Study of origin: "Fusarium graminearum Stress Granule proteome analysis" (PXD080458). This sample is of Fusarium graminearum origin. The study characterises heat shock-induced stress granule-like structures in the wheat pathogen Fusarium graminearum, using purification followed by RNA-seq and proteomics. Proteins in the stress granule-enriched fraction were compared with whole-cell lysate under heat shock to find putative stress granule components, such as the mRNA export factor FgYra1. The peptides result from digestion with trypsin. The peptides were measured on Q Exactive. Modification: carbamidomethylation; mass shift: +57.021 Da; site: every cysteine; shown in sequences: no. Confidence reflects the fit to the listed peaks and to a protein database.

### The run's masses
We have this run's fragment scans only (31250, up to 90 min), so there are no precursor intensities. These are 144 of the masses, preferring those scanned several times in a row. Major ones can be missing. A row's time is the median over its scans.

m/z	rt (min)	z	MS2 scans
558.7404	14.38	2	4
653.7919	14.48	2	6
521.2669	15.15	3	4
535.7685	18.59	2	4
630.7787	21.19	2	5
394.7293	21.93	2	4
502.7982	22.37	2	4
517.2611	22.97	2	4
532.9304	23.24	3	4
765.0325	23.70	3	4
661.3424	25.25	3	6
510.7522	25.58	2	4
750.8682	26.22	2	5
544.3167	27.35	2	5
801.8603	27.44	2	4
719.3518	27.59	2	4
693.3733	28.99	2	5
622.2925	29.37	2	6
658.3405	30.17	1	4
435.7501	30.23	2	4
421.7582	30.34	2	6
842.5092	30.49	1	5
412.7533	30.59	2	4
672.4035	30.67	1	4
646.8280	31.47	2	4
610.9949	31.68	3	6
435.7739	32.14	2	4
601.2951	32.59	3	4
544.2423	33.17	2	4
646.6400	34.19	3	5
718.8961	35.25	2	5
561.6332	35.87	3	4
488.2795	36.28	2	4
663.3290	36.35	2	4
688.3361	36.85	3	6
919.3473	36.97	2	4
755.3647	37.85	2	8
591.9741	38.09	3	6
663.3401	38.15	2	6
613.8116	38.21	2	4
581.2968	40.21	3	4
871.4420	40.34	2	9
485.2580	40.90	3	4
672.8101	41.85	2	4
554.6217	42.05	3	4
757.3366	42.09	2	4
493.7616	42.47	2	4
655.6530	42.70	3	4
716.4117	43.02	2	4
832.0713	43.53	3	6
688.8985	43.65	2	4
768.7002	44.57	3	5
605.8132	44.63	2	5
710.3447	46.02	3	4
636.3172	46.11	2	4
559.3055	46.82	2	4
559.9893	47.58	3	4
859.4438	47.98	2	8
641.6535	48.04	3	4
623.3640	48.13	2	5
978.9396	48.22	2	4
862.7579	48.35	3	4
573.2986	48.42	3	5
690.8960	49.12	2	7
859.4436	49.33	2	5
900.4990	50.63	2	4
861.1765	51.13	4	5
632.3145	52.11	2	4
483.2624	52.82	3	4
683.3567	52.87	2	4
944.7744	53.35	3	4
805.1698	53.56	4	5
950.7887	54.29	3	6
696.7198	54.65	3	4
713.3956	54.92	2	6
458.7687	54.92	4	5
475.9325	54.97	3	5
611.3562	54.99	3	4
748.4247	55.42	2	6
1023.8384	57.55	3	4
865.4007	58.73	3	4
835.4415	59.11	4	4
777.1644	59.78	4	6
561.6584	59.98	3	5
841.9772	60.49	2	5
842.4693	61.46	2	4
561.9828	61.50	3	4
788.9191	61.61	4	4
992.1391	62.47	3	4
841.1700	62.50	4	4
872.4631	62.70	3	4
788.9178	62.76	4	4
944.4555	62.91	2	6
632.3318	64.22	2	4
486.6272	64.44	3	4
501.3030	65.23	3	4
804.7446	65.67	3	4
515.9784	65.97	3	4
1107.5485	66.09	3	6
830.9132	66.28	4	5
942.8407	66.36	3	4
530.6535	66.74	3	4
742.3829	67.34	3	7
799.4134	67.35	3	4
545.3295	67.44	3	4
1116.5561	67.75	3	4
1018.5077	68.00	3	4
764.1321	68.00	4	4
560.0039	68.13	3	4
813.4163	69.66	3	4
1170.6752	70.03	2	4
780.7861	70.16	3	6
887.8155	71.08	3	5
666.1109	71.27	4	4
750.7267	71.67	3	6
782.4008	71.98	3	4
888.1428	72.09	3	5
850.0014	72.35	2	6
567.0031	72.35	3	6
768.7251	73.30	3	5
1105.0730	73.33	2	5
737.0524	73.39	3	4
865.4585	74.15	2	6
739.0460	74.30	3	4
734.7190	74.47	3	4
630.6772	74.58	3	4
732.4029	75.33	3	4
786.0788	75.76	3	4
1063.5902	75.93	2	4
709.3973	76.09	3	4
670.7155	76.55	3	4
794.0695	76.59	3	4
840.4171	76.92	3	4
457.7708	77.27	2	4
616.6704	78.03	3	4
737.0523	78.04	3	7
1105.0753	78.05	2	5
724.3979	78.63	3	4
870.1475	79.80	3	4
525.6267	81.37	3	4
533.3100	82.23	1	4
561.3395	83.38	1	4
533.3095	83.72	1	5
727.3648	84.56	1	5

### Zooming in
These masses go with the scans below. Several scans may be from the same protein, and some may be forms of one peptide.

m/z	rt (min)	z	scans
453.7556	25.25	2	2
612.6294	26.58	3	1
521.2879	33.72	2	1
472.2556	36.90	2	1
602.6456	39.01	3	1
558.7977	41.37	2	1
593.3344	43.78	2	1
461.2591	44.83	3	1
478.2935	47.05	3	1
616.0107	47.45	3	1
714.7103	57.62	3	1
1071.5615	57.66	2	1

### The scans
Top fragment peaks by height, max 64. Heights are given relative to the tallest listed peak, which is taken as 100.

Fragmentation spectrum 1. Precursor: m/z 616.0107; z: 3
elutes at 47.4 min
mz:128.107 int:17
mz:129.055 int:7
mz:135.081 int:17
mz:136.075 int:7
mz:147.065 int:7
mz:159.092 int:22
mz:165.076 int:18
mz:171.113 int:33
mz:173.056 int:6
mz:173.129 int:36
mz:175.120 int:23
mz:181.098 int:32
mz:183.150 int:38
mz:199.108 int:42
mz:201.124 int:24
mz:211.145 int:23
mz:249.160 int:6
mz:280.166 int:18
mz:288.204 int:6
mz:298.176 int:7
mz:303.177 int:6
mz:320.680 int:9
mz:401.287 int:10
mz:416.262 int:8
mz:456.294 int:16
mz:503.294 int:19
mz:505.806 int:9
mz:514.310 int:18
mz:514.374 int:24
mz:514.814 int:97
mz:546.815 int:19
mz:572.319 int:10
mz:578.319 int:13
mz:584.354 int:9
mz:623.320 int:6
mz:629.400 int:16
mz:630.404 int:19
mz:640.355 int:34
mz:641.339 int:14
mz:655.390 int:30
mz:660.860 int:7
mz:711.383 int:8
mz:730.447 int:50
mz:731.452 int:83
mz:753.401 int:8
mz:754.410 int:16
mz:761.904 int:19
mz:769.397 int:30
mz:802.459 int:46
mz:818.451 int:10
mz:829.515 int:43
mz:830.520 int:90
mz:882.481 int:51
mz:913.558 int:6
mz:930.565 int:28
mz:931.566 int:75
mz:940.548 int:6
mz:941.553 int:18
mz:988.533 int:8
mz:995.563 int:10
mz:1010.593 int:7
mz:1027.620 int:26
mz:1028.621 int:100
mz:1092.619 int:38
Peptide: LPLTTNNPILEHSLAGR
Conf.: near certain, 99%
Source protein: G domain-containing protein (FUG_LOCUS616, A0A2H3FLC7, Gibberella zeae)
What each peak is: 175.120 is y_1; 183.150 is a_2; 211.145 is b_2; 303.177 is y_3; 320.680 is y_6(2+); 416.262 is y_4; 503.294 is y_5; 546.815 is y_10(2+); 578.319 is y_16(3+); 623.320 is y_6-NH3; 660.860 is y_12(2+); 711.383 is y_13(2+); 754.410 is b_7; 761.904 is y_14(2+); 769.397 is y_7; 818.451 is y_15(2+); 882.481 is y_8; 995.563 is y_9; 1092.619 is y_10

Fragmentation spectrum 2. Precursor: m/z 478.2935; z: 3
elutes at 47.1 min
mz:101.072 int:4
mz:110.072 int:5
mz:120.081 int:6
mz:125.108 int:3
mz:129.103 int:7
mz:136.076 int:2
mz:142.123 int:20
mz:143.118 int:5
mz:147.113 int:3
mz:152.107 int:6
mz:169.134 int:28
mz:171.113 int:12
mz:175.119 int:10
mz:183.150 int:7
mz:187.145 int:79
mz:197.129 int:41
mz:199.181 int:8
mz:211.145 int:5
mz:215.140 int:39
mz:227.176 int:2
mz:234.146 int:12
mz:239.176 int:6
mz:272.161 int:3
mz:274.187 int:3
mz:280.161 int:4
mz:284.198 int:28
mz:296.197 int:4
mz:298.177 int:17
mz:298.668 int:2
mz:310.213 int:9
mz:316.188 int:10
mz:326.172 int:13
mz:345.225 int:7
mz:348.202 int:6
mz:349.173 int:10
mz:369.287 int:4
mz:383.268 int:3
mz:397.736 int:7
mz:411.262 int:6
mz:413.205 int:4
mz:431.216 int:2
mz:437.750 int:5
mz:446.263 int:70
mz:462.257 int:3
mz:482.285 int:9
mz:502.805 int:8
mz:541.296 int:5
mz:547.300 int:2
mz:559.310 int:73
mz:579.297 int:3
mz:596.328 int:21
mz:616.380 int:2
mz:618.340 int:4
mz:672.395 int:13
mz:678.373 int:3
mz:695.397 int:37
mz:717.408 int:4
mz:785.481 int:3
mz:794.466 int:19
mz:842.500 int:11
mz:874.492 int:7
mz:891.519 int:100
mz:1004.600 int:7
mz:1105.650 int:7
Peptide: ITLTLPVVNHAVR
Conf.: near certain, 99%
Source protein: 6-phosphogluconolactonase (FUG_LOCUS244953, A0A2H3G4J2, Gibberella zeae)
What each peak is: 110.072 is imm. H; 143.118 is internal AV-CO; 171.113 is internal AV; 175.119 is y_1; 183.150 is internal LP-CO; 187.145 is a_2; 197.129 is b_2-H2O; 211.145 is internal LP; 215.140 is b_2; 274.187 is y_2; 296.197 is internal PVV; 298.177 is internal TLT-H2O; 298.668 is y_5(2+); 310.213 is b_3-H2O; 316.188 is internal TLT; 345.225 is y_3; 348.202 is y_6(2+); 397.736 is y_7(2+); 411.262 is b_4-H2O; 437.750 is y_8-NH3(2+); 446.263 is y_8(2+); 482.285 is y_4; 502.805 is y_9(2+); 547.300 is internal PVVNH; 579.297 is y_5-NH3; 596.328 is y_5; 618.340 is internal PVVNHA; 678.373 is y_6-NH3; 695.397 is y_6; 794.466 is y_7; 874.492 is y_8-NH3; 891.519 is y_8; 1004.600 is y_9; 1105.650 is y_10

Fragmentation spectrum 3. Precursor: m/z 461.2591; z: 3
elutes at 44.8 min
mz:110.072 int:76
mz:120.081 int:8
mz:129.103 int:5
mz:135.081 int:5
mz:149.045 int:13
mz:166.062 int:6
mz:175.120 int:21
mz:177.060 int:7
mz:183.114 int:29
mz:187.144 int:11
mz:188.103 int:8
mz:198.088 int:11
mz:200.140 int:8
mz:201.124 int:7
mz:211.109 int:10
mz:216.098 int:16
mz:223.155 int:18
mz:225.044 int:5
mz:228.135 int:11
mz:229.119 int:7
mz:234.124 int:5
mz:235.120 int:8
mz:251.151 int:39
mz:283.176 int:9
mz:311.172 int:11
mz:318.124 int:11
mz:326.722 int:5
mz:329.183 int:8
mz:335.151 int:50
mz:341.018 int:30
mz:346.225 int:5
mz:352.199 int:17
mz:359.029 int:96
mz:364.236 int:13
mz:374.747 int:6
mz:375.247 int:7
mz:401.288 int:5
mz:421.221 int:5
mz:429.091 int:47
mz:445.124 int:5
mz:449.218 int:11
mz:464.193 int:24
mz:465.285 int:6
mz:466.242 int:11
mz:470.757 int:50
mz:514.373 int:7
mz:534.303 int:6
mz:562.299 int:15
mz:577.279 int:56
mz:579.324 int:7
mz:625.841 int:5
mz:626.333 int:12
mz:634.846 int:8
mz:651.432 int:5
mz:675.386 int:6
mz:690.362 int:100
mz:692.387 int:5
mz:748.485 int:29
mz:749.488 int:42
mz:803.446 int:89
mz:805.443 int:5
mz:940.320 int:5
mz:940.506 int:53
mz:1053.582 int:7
Peptide: LNTIHLILECR
Conf.: near certain, 99%
Source protein: G domain-containing protein (FUG_LOCUS616, A0A2H3FLC7, Gibberella zeae)
What each peak is: 110.072 is imm. H; 175.120 is y_1; 188.103 is internal NT-CO; 198.088 is internal NT-H2O; 200.140 is a_2; 211.109 is b_2-NH3; 216.098 is internal NT; 223.155 is internal IH-CO; 228.135 is b_2; 251.151 is internal IH; 311.172 is b_3-H2O; 318.124 is y_2-NH3; 329.183 is b_3; 335.151 is y_2; 352.199 is internal TIH; 364.236 is internal IHL; 464.193 is y_3; 465.285 is internal TIHL; 466.242 is internal NTIH; 470.757 is y_7(2+); 562.299 is b_5-NH3; 577.279 is y_4; 579.324 is b_5; 625.841 is y_10-H2O(2+); 626.333 is y_10-NH3(2+); 634.846 is y_10(2+); 675.386 is b_6-NH3; 690.362 is y_5; 803.446 is y_6; 940.506 is y_7; 1053.582 is y_8

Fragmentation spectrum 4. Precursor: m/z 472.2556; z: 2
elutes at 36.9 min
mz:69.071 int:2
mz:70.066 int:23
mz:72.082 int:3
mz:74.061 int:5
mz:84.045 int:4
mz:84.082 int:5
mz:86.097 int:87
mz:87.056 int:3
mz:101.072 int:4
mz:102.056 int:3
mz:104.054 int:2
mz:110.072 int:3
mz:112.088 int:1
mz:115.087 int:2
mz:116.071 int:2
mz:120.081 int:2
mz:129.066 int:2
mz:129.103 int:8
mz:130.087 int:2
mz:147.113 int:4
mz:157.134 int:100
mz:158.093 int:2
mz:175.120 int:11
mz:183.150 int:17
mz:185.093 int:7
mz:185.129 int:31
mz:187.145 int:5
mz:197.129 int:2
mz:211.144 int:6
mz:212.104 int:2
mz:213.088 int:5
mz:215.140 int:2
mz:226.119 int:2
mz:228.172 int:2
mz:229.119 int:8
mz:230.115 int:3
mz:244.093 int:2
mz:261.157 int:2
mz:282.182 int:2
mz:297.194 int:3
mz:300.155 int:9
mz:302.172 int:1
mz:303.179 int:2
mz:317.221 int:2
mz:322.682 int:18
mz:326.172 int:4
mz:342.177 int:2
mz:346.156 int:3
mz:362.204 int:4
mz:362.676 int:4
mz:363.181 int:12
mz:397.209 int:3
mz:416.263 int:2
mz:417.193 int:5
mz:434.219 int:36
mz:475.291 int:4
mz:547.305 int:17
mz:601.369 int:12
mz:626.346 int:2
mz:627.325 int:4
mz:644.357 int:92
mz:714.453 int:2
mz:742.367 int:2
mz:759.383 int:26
Peptide: AIDPIAGMR
Conf.: near certain, 99%
Source protein: G domain-containing protein (FUG_LOCUS616, A0A2H3FLC7, Gibberella zeae)
What each peak is: 70.066 is imm. P; 86.097 is imm. L/I; 101.072 is internal AG-CO; 104.054 is imm. M; 112.088 is imm. R-NH3; 129.066 is internal AG; 157.134 is a_2; 158.093 is y_1-NH3; 175.120 is y_1; 183.150 is internal PI-CO; 185.093 is internal DP-CO; 185.129 is b_2; 211.144 is internal PI; 213.088 is internal DP; 229.119 is internal ID; 282.182 is internal PIA; 300.155 is b_3; 322.682 is y_6(2+); 326.172 is internal IDP; 346.156 is y_3-NH3; 363.181 is y_3; 397.209 is b_4; 417.193 is y_4-NH3; 434.219 is y_4; 547.305 is y_5; 627.325 is y_6-NH3; 644.357 is y_6; 759.383 is y_7

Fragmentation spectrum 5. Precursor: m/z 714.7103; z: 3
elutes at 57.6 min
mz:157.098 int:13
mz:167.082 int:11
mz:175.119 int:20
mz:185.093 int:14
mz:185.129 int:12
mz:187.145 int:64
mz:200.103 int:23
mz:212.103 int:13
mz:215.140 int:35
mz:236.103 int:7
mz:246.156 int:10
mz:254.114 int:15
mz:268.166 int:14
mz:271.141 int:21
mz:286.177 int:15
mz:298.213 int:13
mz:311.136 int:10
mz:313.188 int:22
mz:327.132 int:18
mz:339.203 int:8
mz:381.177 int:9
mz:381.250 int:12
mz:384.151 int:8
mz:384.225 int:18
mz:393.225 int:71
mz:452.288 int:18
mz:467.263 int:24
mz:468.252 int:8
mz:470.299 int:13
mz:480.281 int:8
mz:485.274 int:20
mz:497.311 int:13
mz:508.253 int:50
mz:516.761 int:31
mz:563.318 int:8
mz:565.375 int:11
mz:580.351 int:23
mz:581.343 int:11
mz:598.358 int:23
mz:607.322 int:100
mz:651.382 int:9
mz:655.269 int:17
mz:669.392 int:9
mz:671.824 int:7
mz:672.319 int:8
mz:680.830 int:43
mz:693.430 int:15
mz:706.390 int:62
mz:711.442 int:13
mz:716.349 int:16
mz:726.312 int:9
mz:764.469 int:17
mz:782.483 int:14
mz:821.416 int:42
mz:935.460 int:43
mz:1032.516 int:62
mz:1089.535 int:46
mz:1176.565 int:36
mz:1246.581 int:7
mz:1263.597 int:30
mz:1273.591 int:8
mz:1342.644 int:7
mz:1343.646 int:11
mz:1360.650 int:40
Peptide: TLAQALLAPSSGPNDVVDFAR
Conf.: near certain, 99%
Source protein: 6-phosphogluconolactonase (FUG_LOCUS244953, A0A2H3G4J2, Gibberella zeae)
What each peak is: 157.098 is internal PS-CO; 167.082 is internal PS-H2O; 175.119 is y_1; 185.093 is internal PS; 185.129 is internal LA; 187.145 is a_2; 200.103 is internal AQ; 212.103 is internal PN; 215.140 is b_2; 246.156 is y_2; 268.166 is b_3-H2O; 271.141 is internal AQA; 286.177 is b_3; 298.213 is internal ALL; 313.188 is internal LAQ; 327.132 is internal PND; 384.151 is internal GPND; 384.225 is internal LAQA; 393.225 is y_3; 467.263 is b_5-H2O; 468.252 is b_5-NH3; 485.274 is b_5; 508.253 is y_4; 516.761 is y_9(2+); 580.351 is b_6-H2O; 598.358 is b_6; 607.322 is y_5; 671.824 is y_13-H2O(2+); 672.319 is y_13-NH3(2+); 680.830 is y_13(2+); 693.430 is b_7-H2O; 706.390 is y_6; 711.442 is b_7; 716.349 is y_14(2+); 764.469 is b_8-H2O; 782.483 is b_8; 821.416 is y_7; 935.460 is y_8; 1032.516 is y_9; 1089.535 is y_10; 1176.565 is y_11; 1246.581 is y_12-NH3; 1263.597 is y_12; 1342.644 is y_13-H2O; 1343.646 is y_13-H2O M+1; 1360.650 is y_13

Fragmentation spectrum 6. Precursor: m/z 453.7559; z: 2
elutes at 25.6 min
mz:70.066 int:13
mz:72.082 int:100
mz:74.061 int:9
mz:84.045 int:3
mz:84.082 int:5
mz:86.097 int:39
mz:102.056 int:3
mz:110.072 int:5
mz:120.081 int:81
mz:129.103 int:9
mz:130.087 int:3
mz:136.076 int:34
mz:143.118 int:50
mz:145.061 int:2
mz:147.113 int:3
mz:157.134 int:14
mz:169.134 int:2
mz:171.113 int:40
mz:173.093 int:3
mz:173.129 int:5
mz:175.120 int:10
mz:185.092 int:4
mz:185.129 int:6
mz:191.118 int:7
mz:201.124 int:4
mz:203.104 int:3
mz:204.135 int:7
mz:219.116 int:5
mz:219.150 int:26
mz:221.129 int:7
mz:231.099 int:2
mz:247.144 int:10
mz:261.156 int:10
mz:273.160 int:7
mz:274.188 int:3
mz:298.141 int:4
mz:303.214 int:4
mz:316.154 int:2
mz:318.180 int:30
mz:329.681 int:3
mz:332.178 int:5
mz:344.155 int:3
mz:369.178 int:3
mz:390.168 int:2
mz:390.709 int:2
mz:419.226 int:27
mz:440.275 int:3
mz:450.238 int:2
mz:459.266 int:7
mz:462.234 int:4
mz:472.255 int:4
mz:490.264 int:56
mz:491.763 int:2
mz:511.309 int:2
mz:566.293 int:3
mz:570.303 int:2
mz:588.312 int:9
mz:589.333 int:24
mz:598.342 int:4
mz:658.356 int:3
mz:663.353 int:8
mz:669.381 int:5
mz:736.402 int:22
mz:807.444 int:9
Peptide: VAFVATGGGK
Conf.: near certain, 99%
Source protein: 6-phosphogluconolactonase (FUG_LOCUS244953, A0A2H3G4J2, Gibberella zeae)
What each peak is: 72.082 is imm. V; 74.061 is imm. T; 84.082 is imm. K-NH3; 120.081 is imm. F; 129.103 is y_1-H2O; 130.087 is y_1-NH3; 143.118 is a_2; 147.113 is y_1; 171.113 is b_2; 173.093 is internal AT; 204.135 is y_2; 219.150 is internal FV-CO; 247.144 is internal FV; 261.156 is y_3; 318.180 is b_3; 419.226 is y_5; 472.255 is y_6-H2O; 490.264 is y_6; 589.333 is b_6; 736.402 is y_8; 807.444 is y_9
Likely co-fragmented peptide: ALDSIYGSTTEASAHKR/4 at m/z 452.48, with 175.120 is y_1; 185.129 is b_2; 303.214 is y_2; 440.275 is y_3; 511.309 is y_4; 598.342 is y_5; 669.381 is y_6

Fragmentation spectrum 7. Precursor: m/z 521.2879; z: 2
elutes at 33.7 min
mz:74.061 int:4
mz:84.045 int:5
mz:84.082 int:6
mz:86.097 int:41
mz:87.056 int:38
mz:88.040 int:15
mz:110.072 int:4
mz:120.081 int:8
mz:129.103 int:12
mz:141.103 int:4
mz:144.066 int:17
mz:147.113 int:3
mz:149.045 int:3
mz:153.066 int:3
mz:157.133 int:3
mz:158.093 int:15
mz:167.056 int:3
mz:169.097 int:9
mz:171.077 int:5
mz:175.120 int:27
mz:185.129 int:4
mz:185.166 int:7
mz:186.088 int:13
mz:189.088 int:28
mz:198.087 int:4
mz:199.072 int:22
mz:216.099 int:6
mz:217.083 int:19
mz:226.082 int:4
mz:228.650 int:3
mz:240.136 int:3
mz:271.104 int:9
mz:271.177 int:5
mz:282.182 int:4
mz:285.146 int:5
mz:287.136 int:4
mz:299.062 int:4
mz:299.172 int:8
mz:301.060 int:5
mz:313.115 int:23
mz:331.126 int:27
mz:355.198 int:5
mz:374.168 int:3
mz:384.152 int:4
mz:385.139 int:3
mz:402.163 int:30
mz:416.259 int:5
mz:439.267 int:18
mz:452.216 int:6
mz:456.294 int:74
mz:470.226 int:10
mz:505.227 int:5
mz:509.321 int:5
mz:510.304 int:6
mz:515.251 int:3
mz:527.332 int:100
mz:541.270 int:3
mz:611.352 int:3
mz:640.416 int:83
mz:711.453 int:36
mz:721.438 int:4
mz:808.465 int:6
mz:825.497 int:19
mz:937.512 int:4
Peptide: DTNALAPALR
Conf.: near certain, 99%
Source protein: 6-phosphogluconolactonase (FUG_LOCUS244953, A0A2H3G4J2, Gibberella zeae)
What each peak is: 74.061 is imm. T; 86.097 is imm. L/I; 87.056 is imm. N; 88.040 is a_1; 141.103 is internal AP-CO; 157.133 is internal AL-CO; 158.093 is y_1-NH3; 169.097 is internal AP; 175.120 is y_1; 185.129 is internal AL; 186.088 is internal NA; 189.088 is a_2; 198.087 is internal TN-H2O; 199.072 is b_2-H2O; 216.099 is internal TN; 217.083 is b_2; 240.136 is internal APA; 271.177 is y_2-NH3; 282.182 is internal LAP; 287.136 is internal TNA; 299.172 is internal NAL; 313.115 is b_3-H2O; 331.126 is b_3; 374.168 is a_4; 384.152 is b_4-H2O; 385.139 is b_4-NH3; 402.163 is b_4; 439.267 is y_4-NH3; 456.294 is y_4; 510.304 is y_5-NH3; 515.251 is b_5; 527.332 is y_5; 640.416 is y_6; 711.453 is y_7; 808.465 is y_8-NH3; 825.497 is y_8

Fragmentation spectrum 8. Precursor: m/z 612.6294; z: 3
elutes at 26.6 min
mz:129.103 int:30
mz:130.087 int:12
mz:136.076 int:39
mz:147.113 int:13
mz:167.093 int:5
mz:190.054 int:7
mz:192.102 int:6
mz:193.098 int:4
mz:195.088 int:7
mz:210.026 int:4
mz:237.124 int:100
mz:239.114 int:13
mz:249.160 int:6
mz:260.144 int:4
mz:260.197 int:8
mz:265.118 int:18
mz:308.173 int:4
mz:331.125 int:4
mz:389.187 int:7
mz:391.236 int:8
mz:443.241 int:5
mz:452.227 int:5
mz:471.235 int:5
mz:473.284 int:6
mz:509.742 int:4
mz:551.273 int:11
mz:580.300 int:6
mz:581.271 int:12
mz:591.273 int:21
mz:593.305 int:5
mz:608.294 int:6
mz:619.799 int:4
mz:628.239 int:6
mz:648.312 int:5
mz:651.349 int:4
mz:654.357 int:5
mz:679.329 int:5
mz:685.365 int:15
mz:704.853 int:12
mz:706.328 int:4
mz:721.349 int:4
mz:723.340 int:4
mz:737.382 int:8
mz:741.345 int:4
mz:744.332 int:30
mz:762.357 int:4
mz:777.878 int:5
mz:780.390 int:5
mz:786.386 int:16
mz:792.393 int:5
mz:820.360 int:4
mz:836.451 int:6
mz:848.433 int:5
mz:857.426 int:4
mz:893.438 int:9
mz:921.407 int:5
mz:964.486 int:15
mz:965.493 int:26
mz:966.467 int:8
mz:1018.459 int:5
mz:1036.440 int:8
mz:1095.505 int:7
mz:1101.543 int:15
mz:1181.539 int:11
Peptide: TYYLGHHATAQSDMIK
Conf.: near certain, 99%
Source protein: G domain-containing protein (FUG_LOCUS616, A0A2H3FLC7, Gibberella zeae)
What each peak is: 129.103 is y_1-H2O; 130.087 is y_1-NH3; 136.076 is imm. Y; 147.113 is y_1; 167.093 is internal GH-CO; 195.088 is internal GH; 237.124 is a_2; 260.197 is y_2; 265.118 is b_2; 308.173 is internal LGH; 331.125 is internal QSD; 391.236 is y_3; 471.235 is internal YLGH; 551.273 is y_10(2+); 593.305 is y_5; 619.799 is y_11(2+); 648.312 is y_12(2+); 704.853 is y_13(2+); 721.349 is y_6; 777.878 is y_14-NH3(2+); 786.386 is y_14(2+); 792.393 is y_7; 893.438 is y_8; 964.486 is y_9; 1101.543 is y_10

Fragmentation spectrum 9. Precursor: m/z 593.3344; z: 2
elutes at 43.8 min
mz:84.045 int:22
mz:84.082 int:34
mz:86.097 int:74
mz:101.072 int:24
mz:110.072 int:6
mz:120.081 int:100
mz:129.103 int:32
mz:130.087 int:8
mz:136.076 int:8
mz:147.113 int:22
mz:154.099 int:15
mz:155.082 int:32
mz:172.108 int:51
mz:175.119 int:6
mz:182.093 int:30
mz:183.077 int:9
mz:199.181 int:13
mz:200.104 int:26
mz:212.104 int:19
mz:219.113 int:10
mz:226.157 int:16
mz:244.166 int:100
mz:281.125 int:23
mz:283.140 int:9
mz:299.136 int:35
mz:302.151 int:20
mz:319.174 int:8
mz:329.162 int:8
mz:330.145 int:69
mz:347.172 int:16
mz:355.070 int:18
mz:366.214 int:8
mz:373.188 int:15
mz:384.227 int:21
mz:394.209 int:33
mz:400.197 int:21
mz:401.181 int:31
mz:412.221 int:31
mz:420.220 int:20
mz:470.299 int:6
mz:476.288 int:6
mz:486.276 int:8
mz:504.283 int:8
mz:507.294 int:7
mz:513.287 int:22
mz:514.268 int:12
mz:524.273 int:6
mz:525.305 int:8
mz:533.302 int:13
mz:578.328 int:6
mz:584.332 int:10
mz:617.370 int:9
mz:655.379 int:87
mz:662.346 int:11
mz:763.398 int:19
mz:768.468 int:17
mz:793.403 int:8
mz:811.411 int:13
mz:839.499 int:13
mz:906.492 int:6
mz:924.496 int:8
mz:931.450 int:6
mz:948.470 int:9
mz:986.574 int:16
Peptide: QAFALPNSIPK
Conf.: near certain, 99%
Source protein: G domain-containing protein (FUG_LOCUS616, A0A2H3FLC7, Gibberella zeae)
What each peak is: 84.045 is imm. Q-NH3; 84.082 is imm. K-NH3; 86.097 is imm. L/I; 101.072 is a_1; 120.081 is imm. F; 129.103 is y_1-H2O; 130.087 is y_1-NH3; 147.113 is y_1; 172.108 is a_2; 182.093 is b_2-H2O; 183.077 is b_2-NH3; 200.104 is b_2; 212.104 is internal PN; 219.113 is internal AF; 226.157 is y_2-H2O; 244.166 is y_2; 281.125 is internal PNS-H2O; 299.136 is internal PNS; 319.174 is a_3; 329.162 is b_3-H2O; 330.145 is b_3-NH3; 347.172 is b_3; 400.197 is b_4-H2O; 401.181 is b_4-NH3; 412.221 is internal LPNS; 513.287 is b_5-H2O; 514.268 is b_5-NH3; 584.332 is prec-H2O(2+); 655.379 is y_6; 768.468 is y_7; 811.411 is b_8-H2O; 839.499 is y_8; 924.496 is b_9-H2O; 986.574 is y_9

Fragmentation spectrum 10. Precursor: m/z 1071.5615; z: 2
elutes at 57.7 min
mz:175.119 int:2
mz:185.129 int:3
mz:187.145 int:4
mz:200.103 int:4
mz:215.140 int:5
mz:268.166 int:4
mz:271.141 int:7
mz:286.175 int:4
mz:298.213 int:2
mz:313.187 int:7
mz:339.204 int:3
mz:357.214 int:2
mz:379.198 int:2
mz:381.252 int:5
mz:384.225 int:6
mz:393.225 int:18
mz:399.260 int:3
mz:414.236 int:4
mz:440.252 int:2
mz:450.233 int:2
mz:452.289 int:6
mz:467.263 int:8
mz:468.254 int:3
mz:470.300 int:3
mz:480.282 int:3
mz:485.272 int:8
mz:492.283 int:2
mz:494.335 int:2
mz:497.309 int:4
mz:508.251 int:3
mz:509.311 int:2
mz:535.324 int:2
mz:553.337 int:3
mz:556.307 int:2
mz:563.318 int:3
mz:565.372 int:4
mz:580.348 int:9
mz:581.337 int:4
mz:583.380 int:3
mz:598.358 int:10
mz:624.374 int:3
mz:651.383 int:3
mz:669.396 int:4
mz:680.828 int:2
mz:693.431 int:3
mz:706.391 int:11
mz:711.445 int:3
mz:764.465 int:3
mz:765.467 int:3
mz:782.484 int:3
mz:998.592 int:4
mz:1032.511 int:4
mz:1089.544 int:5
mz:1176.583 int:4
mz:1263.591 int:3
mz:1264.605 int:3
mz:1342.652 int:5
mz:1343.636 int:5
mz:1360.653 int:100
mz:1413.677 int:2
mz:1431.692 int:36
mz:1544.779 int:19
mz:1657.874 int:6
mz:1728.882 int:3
Same neutral mass as scan 5, in a different charge state and at about the same time. The peaks in common include that scan's y_4, y_6, y_9, y_10, y_11, y_12, y_13 and y_13(2+).
Peptide: TLAQALLAPSSGPNDVVDFAR
Conf.: near certain, 99%
Source protein: 6-phosphogluconolactonase (FUG_LOCUS244953, A0A2H3G4J2, Gibberella zeae)
What each peak is: 175.119 is y_1; 185.129 is internal LA; 187.145 is a_2; 200.103 is internal AQ; 215.140 is b_2; 268.166 is b_3-H2O; 271.141 is internal AQA; 286.175 is b_3; 298.213 is internal ALL; 313.187 is internal LAQ; 384.225 is internal LAQA; 393.225 is y_3; 414.236 is b_4; 467.263 is b_5-H2O; 468.254 is b_5-NH3; 485.272 is b_5; 508.251 is y_4; 580.348 is b_6-H2O; 581.337 is b_6-NH3; 598.358 is b_6; 680.828 is y_13(2+); 693.431 is b_7-H2O; 706.391 is y_6; 711.445 is b_7; 764.465 is b_8-H2O; 782.484 is b_8; 1032.511 is y_9; 1089.544 is y_10; 1176.583 is y_11; 1263.591 is y_12; 1342.652 is y_13-H2O; 1343.636 is y_13-NH3; 1360.653 is y_13; 1413.677 is y_14-H2O; 1431.692 is y_14; 1544.779 is y_15; 1657.874 is y_16; 1728.882 is y_17

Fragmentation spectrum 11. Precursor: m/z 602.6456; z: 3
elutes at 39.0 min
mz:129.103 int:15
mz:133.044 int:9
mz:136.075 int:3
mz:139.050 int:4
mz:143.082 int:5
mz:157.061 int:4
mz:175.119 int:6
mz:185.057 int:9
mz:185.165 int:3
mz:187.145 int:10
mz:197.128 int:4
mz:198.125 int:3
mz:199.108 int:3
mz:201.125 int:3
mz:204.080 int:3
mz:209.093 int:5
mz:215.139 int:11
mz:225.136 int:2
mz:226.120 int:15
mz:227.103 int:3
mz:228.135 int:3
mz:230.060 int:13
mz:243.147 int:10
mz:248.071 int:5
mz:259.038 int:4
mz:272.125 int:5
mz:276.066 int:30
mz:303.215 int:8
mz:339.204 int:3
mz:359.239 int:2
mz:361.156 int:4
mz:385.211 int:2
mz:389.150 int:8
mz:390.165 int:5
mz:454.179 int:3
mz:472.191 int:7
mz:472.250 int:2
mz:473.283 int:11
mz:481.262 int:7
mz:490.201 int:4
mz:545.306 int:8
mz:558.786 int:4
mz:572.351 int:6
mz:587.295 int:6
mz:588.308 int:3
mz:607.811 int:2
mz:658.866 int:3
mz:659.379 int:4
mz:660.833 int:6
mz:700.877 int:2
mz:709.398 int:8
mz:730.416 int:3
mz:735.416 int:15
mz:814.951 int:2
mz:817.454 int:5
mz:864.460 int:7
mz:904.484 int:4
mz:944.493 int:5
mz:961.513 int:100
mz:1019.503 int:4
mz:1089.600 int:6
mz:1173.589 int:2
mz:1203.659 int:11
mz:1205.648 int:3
Peptide: CDLTINKPEYVNALR
Conf.: near certain, 99%
Source protein: G domain-containing protein (FUG_LOCUS616, A0A2H3FLC7, Gibberella zeae)
What each peak is: 133.044 is a_1; 136.075 is imm. Y; 175.119 is y_1; 187.145 is internal LT-CO; 197.128 is internal LT-H2O; 199.108 is internal PE-CO; 209.093 is internal PE-H2O; 215.139 is internal LT; 227.103 is internal PE; 228.135 is internal IN; 243.147 is internal NK; 248.071 is a_2; 276.066 is b_2; 359.239 is y_3; 361.156 is a_3; 389.150 is b_3; 390.165 is internal PEY; 472.191 is b_4-H2O; 472.250 is y_8-H2O(2+); 473.283 is y_4; 481.262 is y_8(2+); 490.201 is b_4; 545.306 is y_9(2+); 572.351 is y_5; 658.866 is y_11(2+); 700.877 is y_12-NH3(2+); 709.398 is y_12(2+); 735.416 is y_6; 814.951 is y_14-NH3(2+); 864.460 is y_7; 944.493 is y_8-NH3; 961.513 is y_8; 1089.600 is y_9; 1203.659 is y_10

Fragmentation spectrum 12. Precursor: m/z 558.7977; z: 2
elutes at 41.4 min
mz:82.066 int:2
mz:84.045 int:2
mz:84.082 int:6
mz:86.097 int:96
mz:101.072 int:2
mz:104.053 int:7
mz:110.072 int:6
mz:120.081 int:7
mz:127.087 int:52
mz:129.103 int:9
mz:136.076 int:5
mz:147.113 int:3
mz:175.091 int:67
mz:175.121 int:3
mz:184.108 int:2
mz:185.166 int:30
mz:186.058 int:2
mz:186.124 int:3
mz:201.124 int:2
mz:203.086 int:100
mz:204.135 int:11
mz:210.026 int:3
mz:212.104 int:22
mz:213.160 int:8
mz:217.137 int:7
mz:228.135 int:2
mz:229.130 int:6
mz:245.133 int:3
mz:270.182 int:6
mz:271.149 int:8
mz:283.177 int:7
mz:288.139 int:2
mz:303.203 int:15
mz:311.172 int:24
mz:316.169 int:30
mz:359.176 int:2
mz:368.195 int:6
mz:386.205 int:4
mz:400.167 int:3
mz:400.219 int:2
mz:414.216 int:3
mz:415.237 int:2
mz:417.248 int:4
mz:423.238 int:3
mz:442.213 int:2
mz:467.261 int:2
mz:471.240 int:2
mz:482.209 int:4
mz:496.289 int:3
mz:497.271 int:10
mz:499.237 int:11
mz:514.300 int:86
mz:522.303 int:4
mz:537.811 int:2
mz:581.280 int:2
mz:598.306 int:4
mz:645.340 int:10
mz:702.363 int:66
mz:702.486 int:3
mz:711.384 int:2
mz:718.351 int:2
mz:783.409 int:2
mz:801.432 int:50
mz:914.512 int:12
Peptide: AMIVGMPNVGK
Conf.: near certain, 99%
Source protein: G domain-containing protein (FUG_LOCUS616, A0A2H3FLC7, Gibberella zeae)
What each peak is: 84.082 is imm. K-NH3; 86.097 is imm. L/I; 104.053 is imm. M; 129.103 is y_1-H2O; 147.113 is y_1; 175.091 is a_2; 184.108 is internal PN-CO; 185.166 is internal IV-CO; 186.124 is y_2-H2O; 203.086 is b_2; 204.135 is y_2; 212.104 is internal PN; 213.160 is internal IV; 217.137 is internal MI-CO; 245.133 is internal MI; 270.182 is internal IVG; 288.139 is internal VGM; 303.203 is y_3; 311.172 is internal PNV; 316.169 is b_3; 368.195 is internal PNVG; 400.167 is internal GMPN; 400.219 is y_4-NH3; 415.237 is b_4; 417.248 is y_4; 442.213 is internal MPNV; 497.271 is y_5-NH3; 514.300 is y_5; 645.340 is y_6; 702.363 is y_7; 801.432 is y_8; 914.512 is y_9

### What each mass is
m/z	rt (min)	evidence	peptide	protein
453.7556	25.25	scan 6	VAFVATGGGK	6-phosphogluconolactonase (A0A2H3G4J2)
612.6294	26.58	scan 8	TYYLGHHATAQSDMIK	G domain-containing protein (A0A2H3FLC7)
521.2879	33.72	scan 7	DTNALAPALR	6-phosphogluconolactonase (A0A2H3G4J2)
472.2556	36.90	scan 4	AIDPIAGMR	G domain-containing protein (A0A2H3FLC7)
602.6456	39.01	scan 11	CDLTINKPEYVNALR	G domain-containing protein (A0A2H3FLC7)
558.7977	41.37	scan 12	AMIVGMPNVGK	G domain-containing protein (A0A2H3FLC7)
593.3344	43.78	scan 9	QAFALPNSIPK	G domain-containing protein (A0A2H3FLC7)
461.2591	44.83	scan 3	LNTIHLILECR	G domain-containing protein (A0A2H3FLC7)
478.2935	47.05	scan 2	ITLTLPVVNHAVR	6-phosphogluconolactonase (A0A2H3G4J2)
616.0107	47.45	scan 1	LPLTTNNPILEHSLAGR	G domain-containing protein (A0A2H3FLC7)
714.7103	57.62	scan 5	TLAQALLAPSSGPNDVVDFAR	6-phosphogluconolactonase (A0A2H3G4J2)
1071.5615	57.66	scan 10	TLAQALLAPSSGPNDVVDFAR	6-phosphogluconolactonase (A0A2H3G4J2)

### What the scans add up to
- Scans 1, 3, 4, 8, 9, 11 and 12: 7 peptides of G domain-containing protein (FUG_LOCUS616, A0A2H3FLC7, Gibberella zeae). These scans cover residues 8-34, 36-46, 50-66, 75-89 and 120-139 of its 340 residues.
- Scans 2, 5, 6, 7 and 10: 4 peptides of 6-phosphogluconolactonase (FUG_LOCUS244953, A0A2H3G4J2, Gibberella zeae). These scans cover residues 13-22, 51-71 and 191-213 of its 260 residues.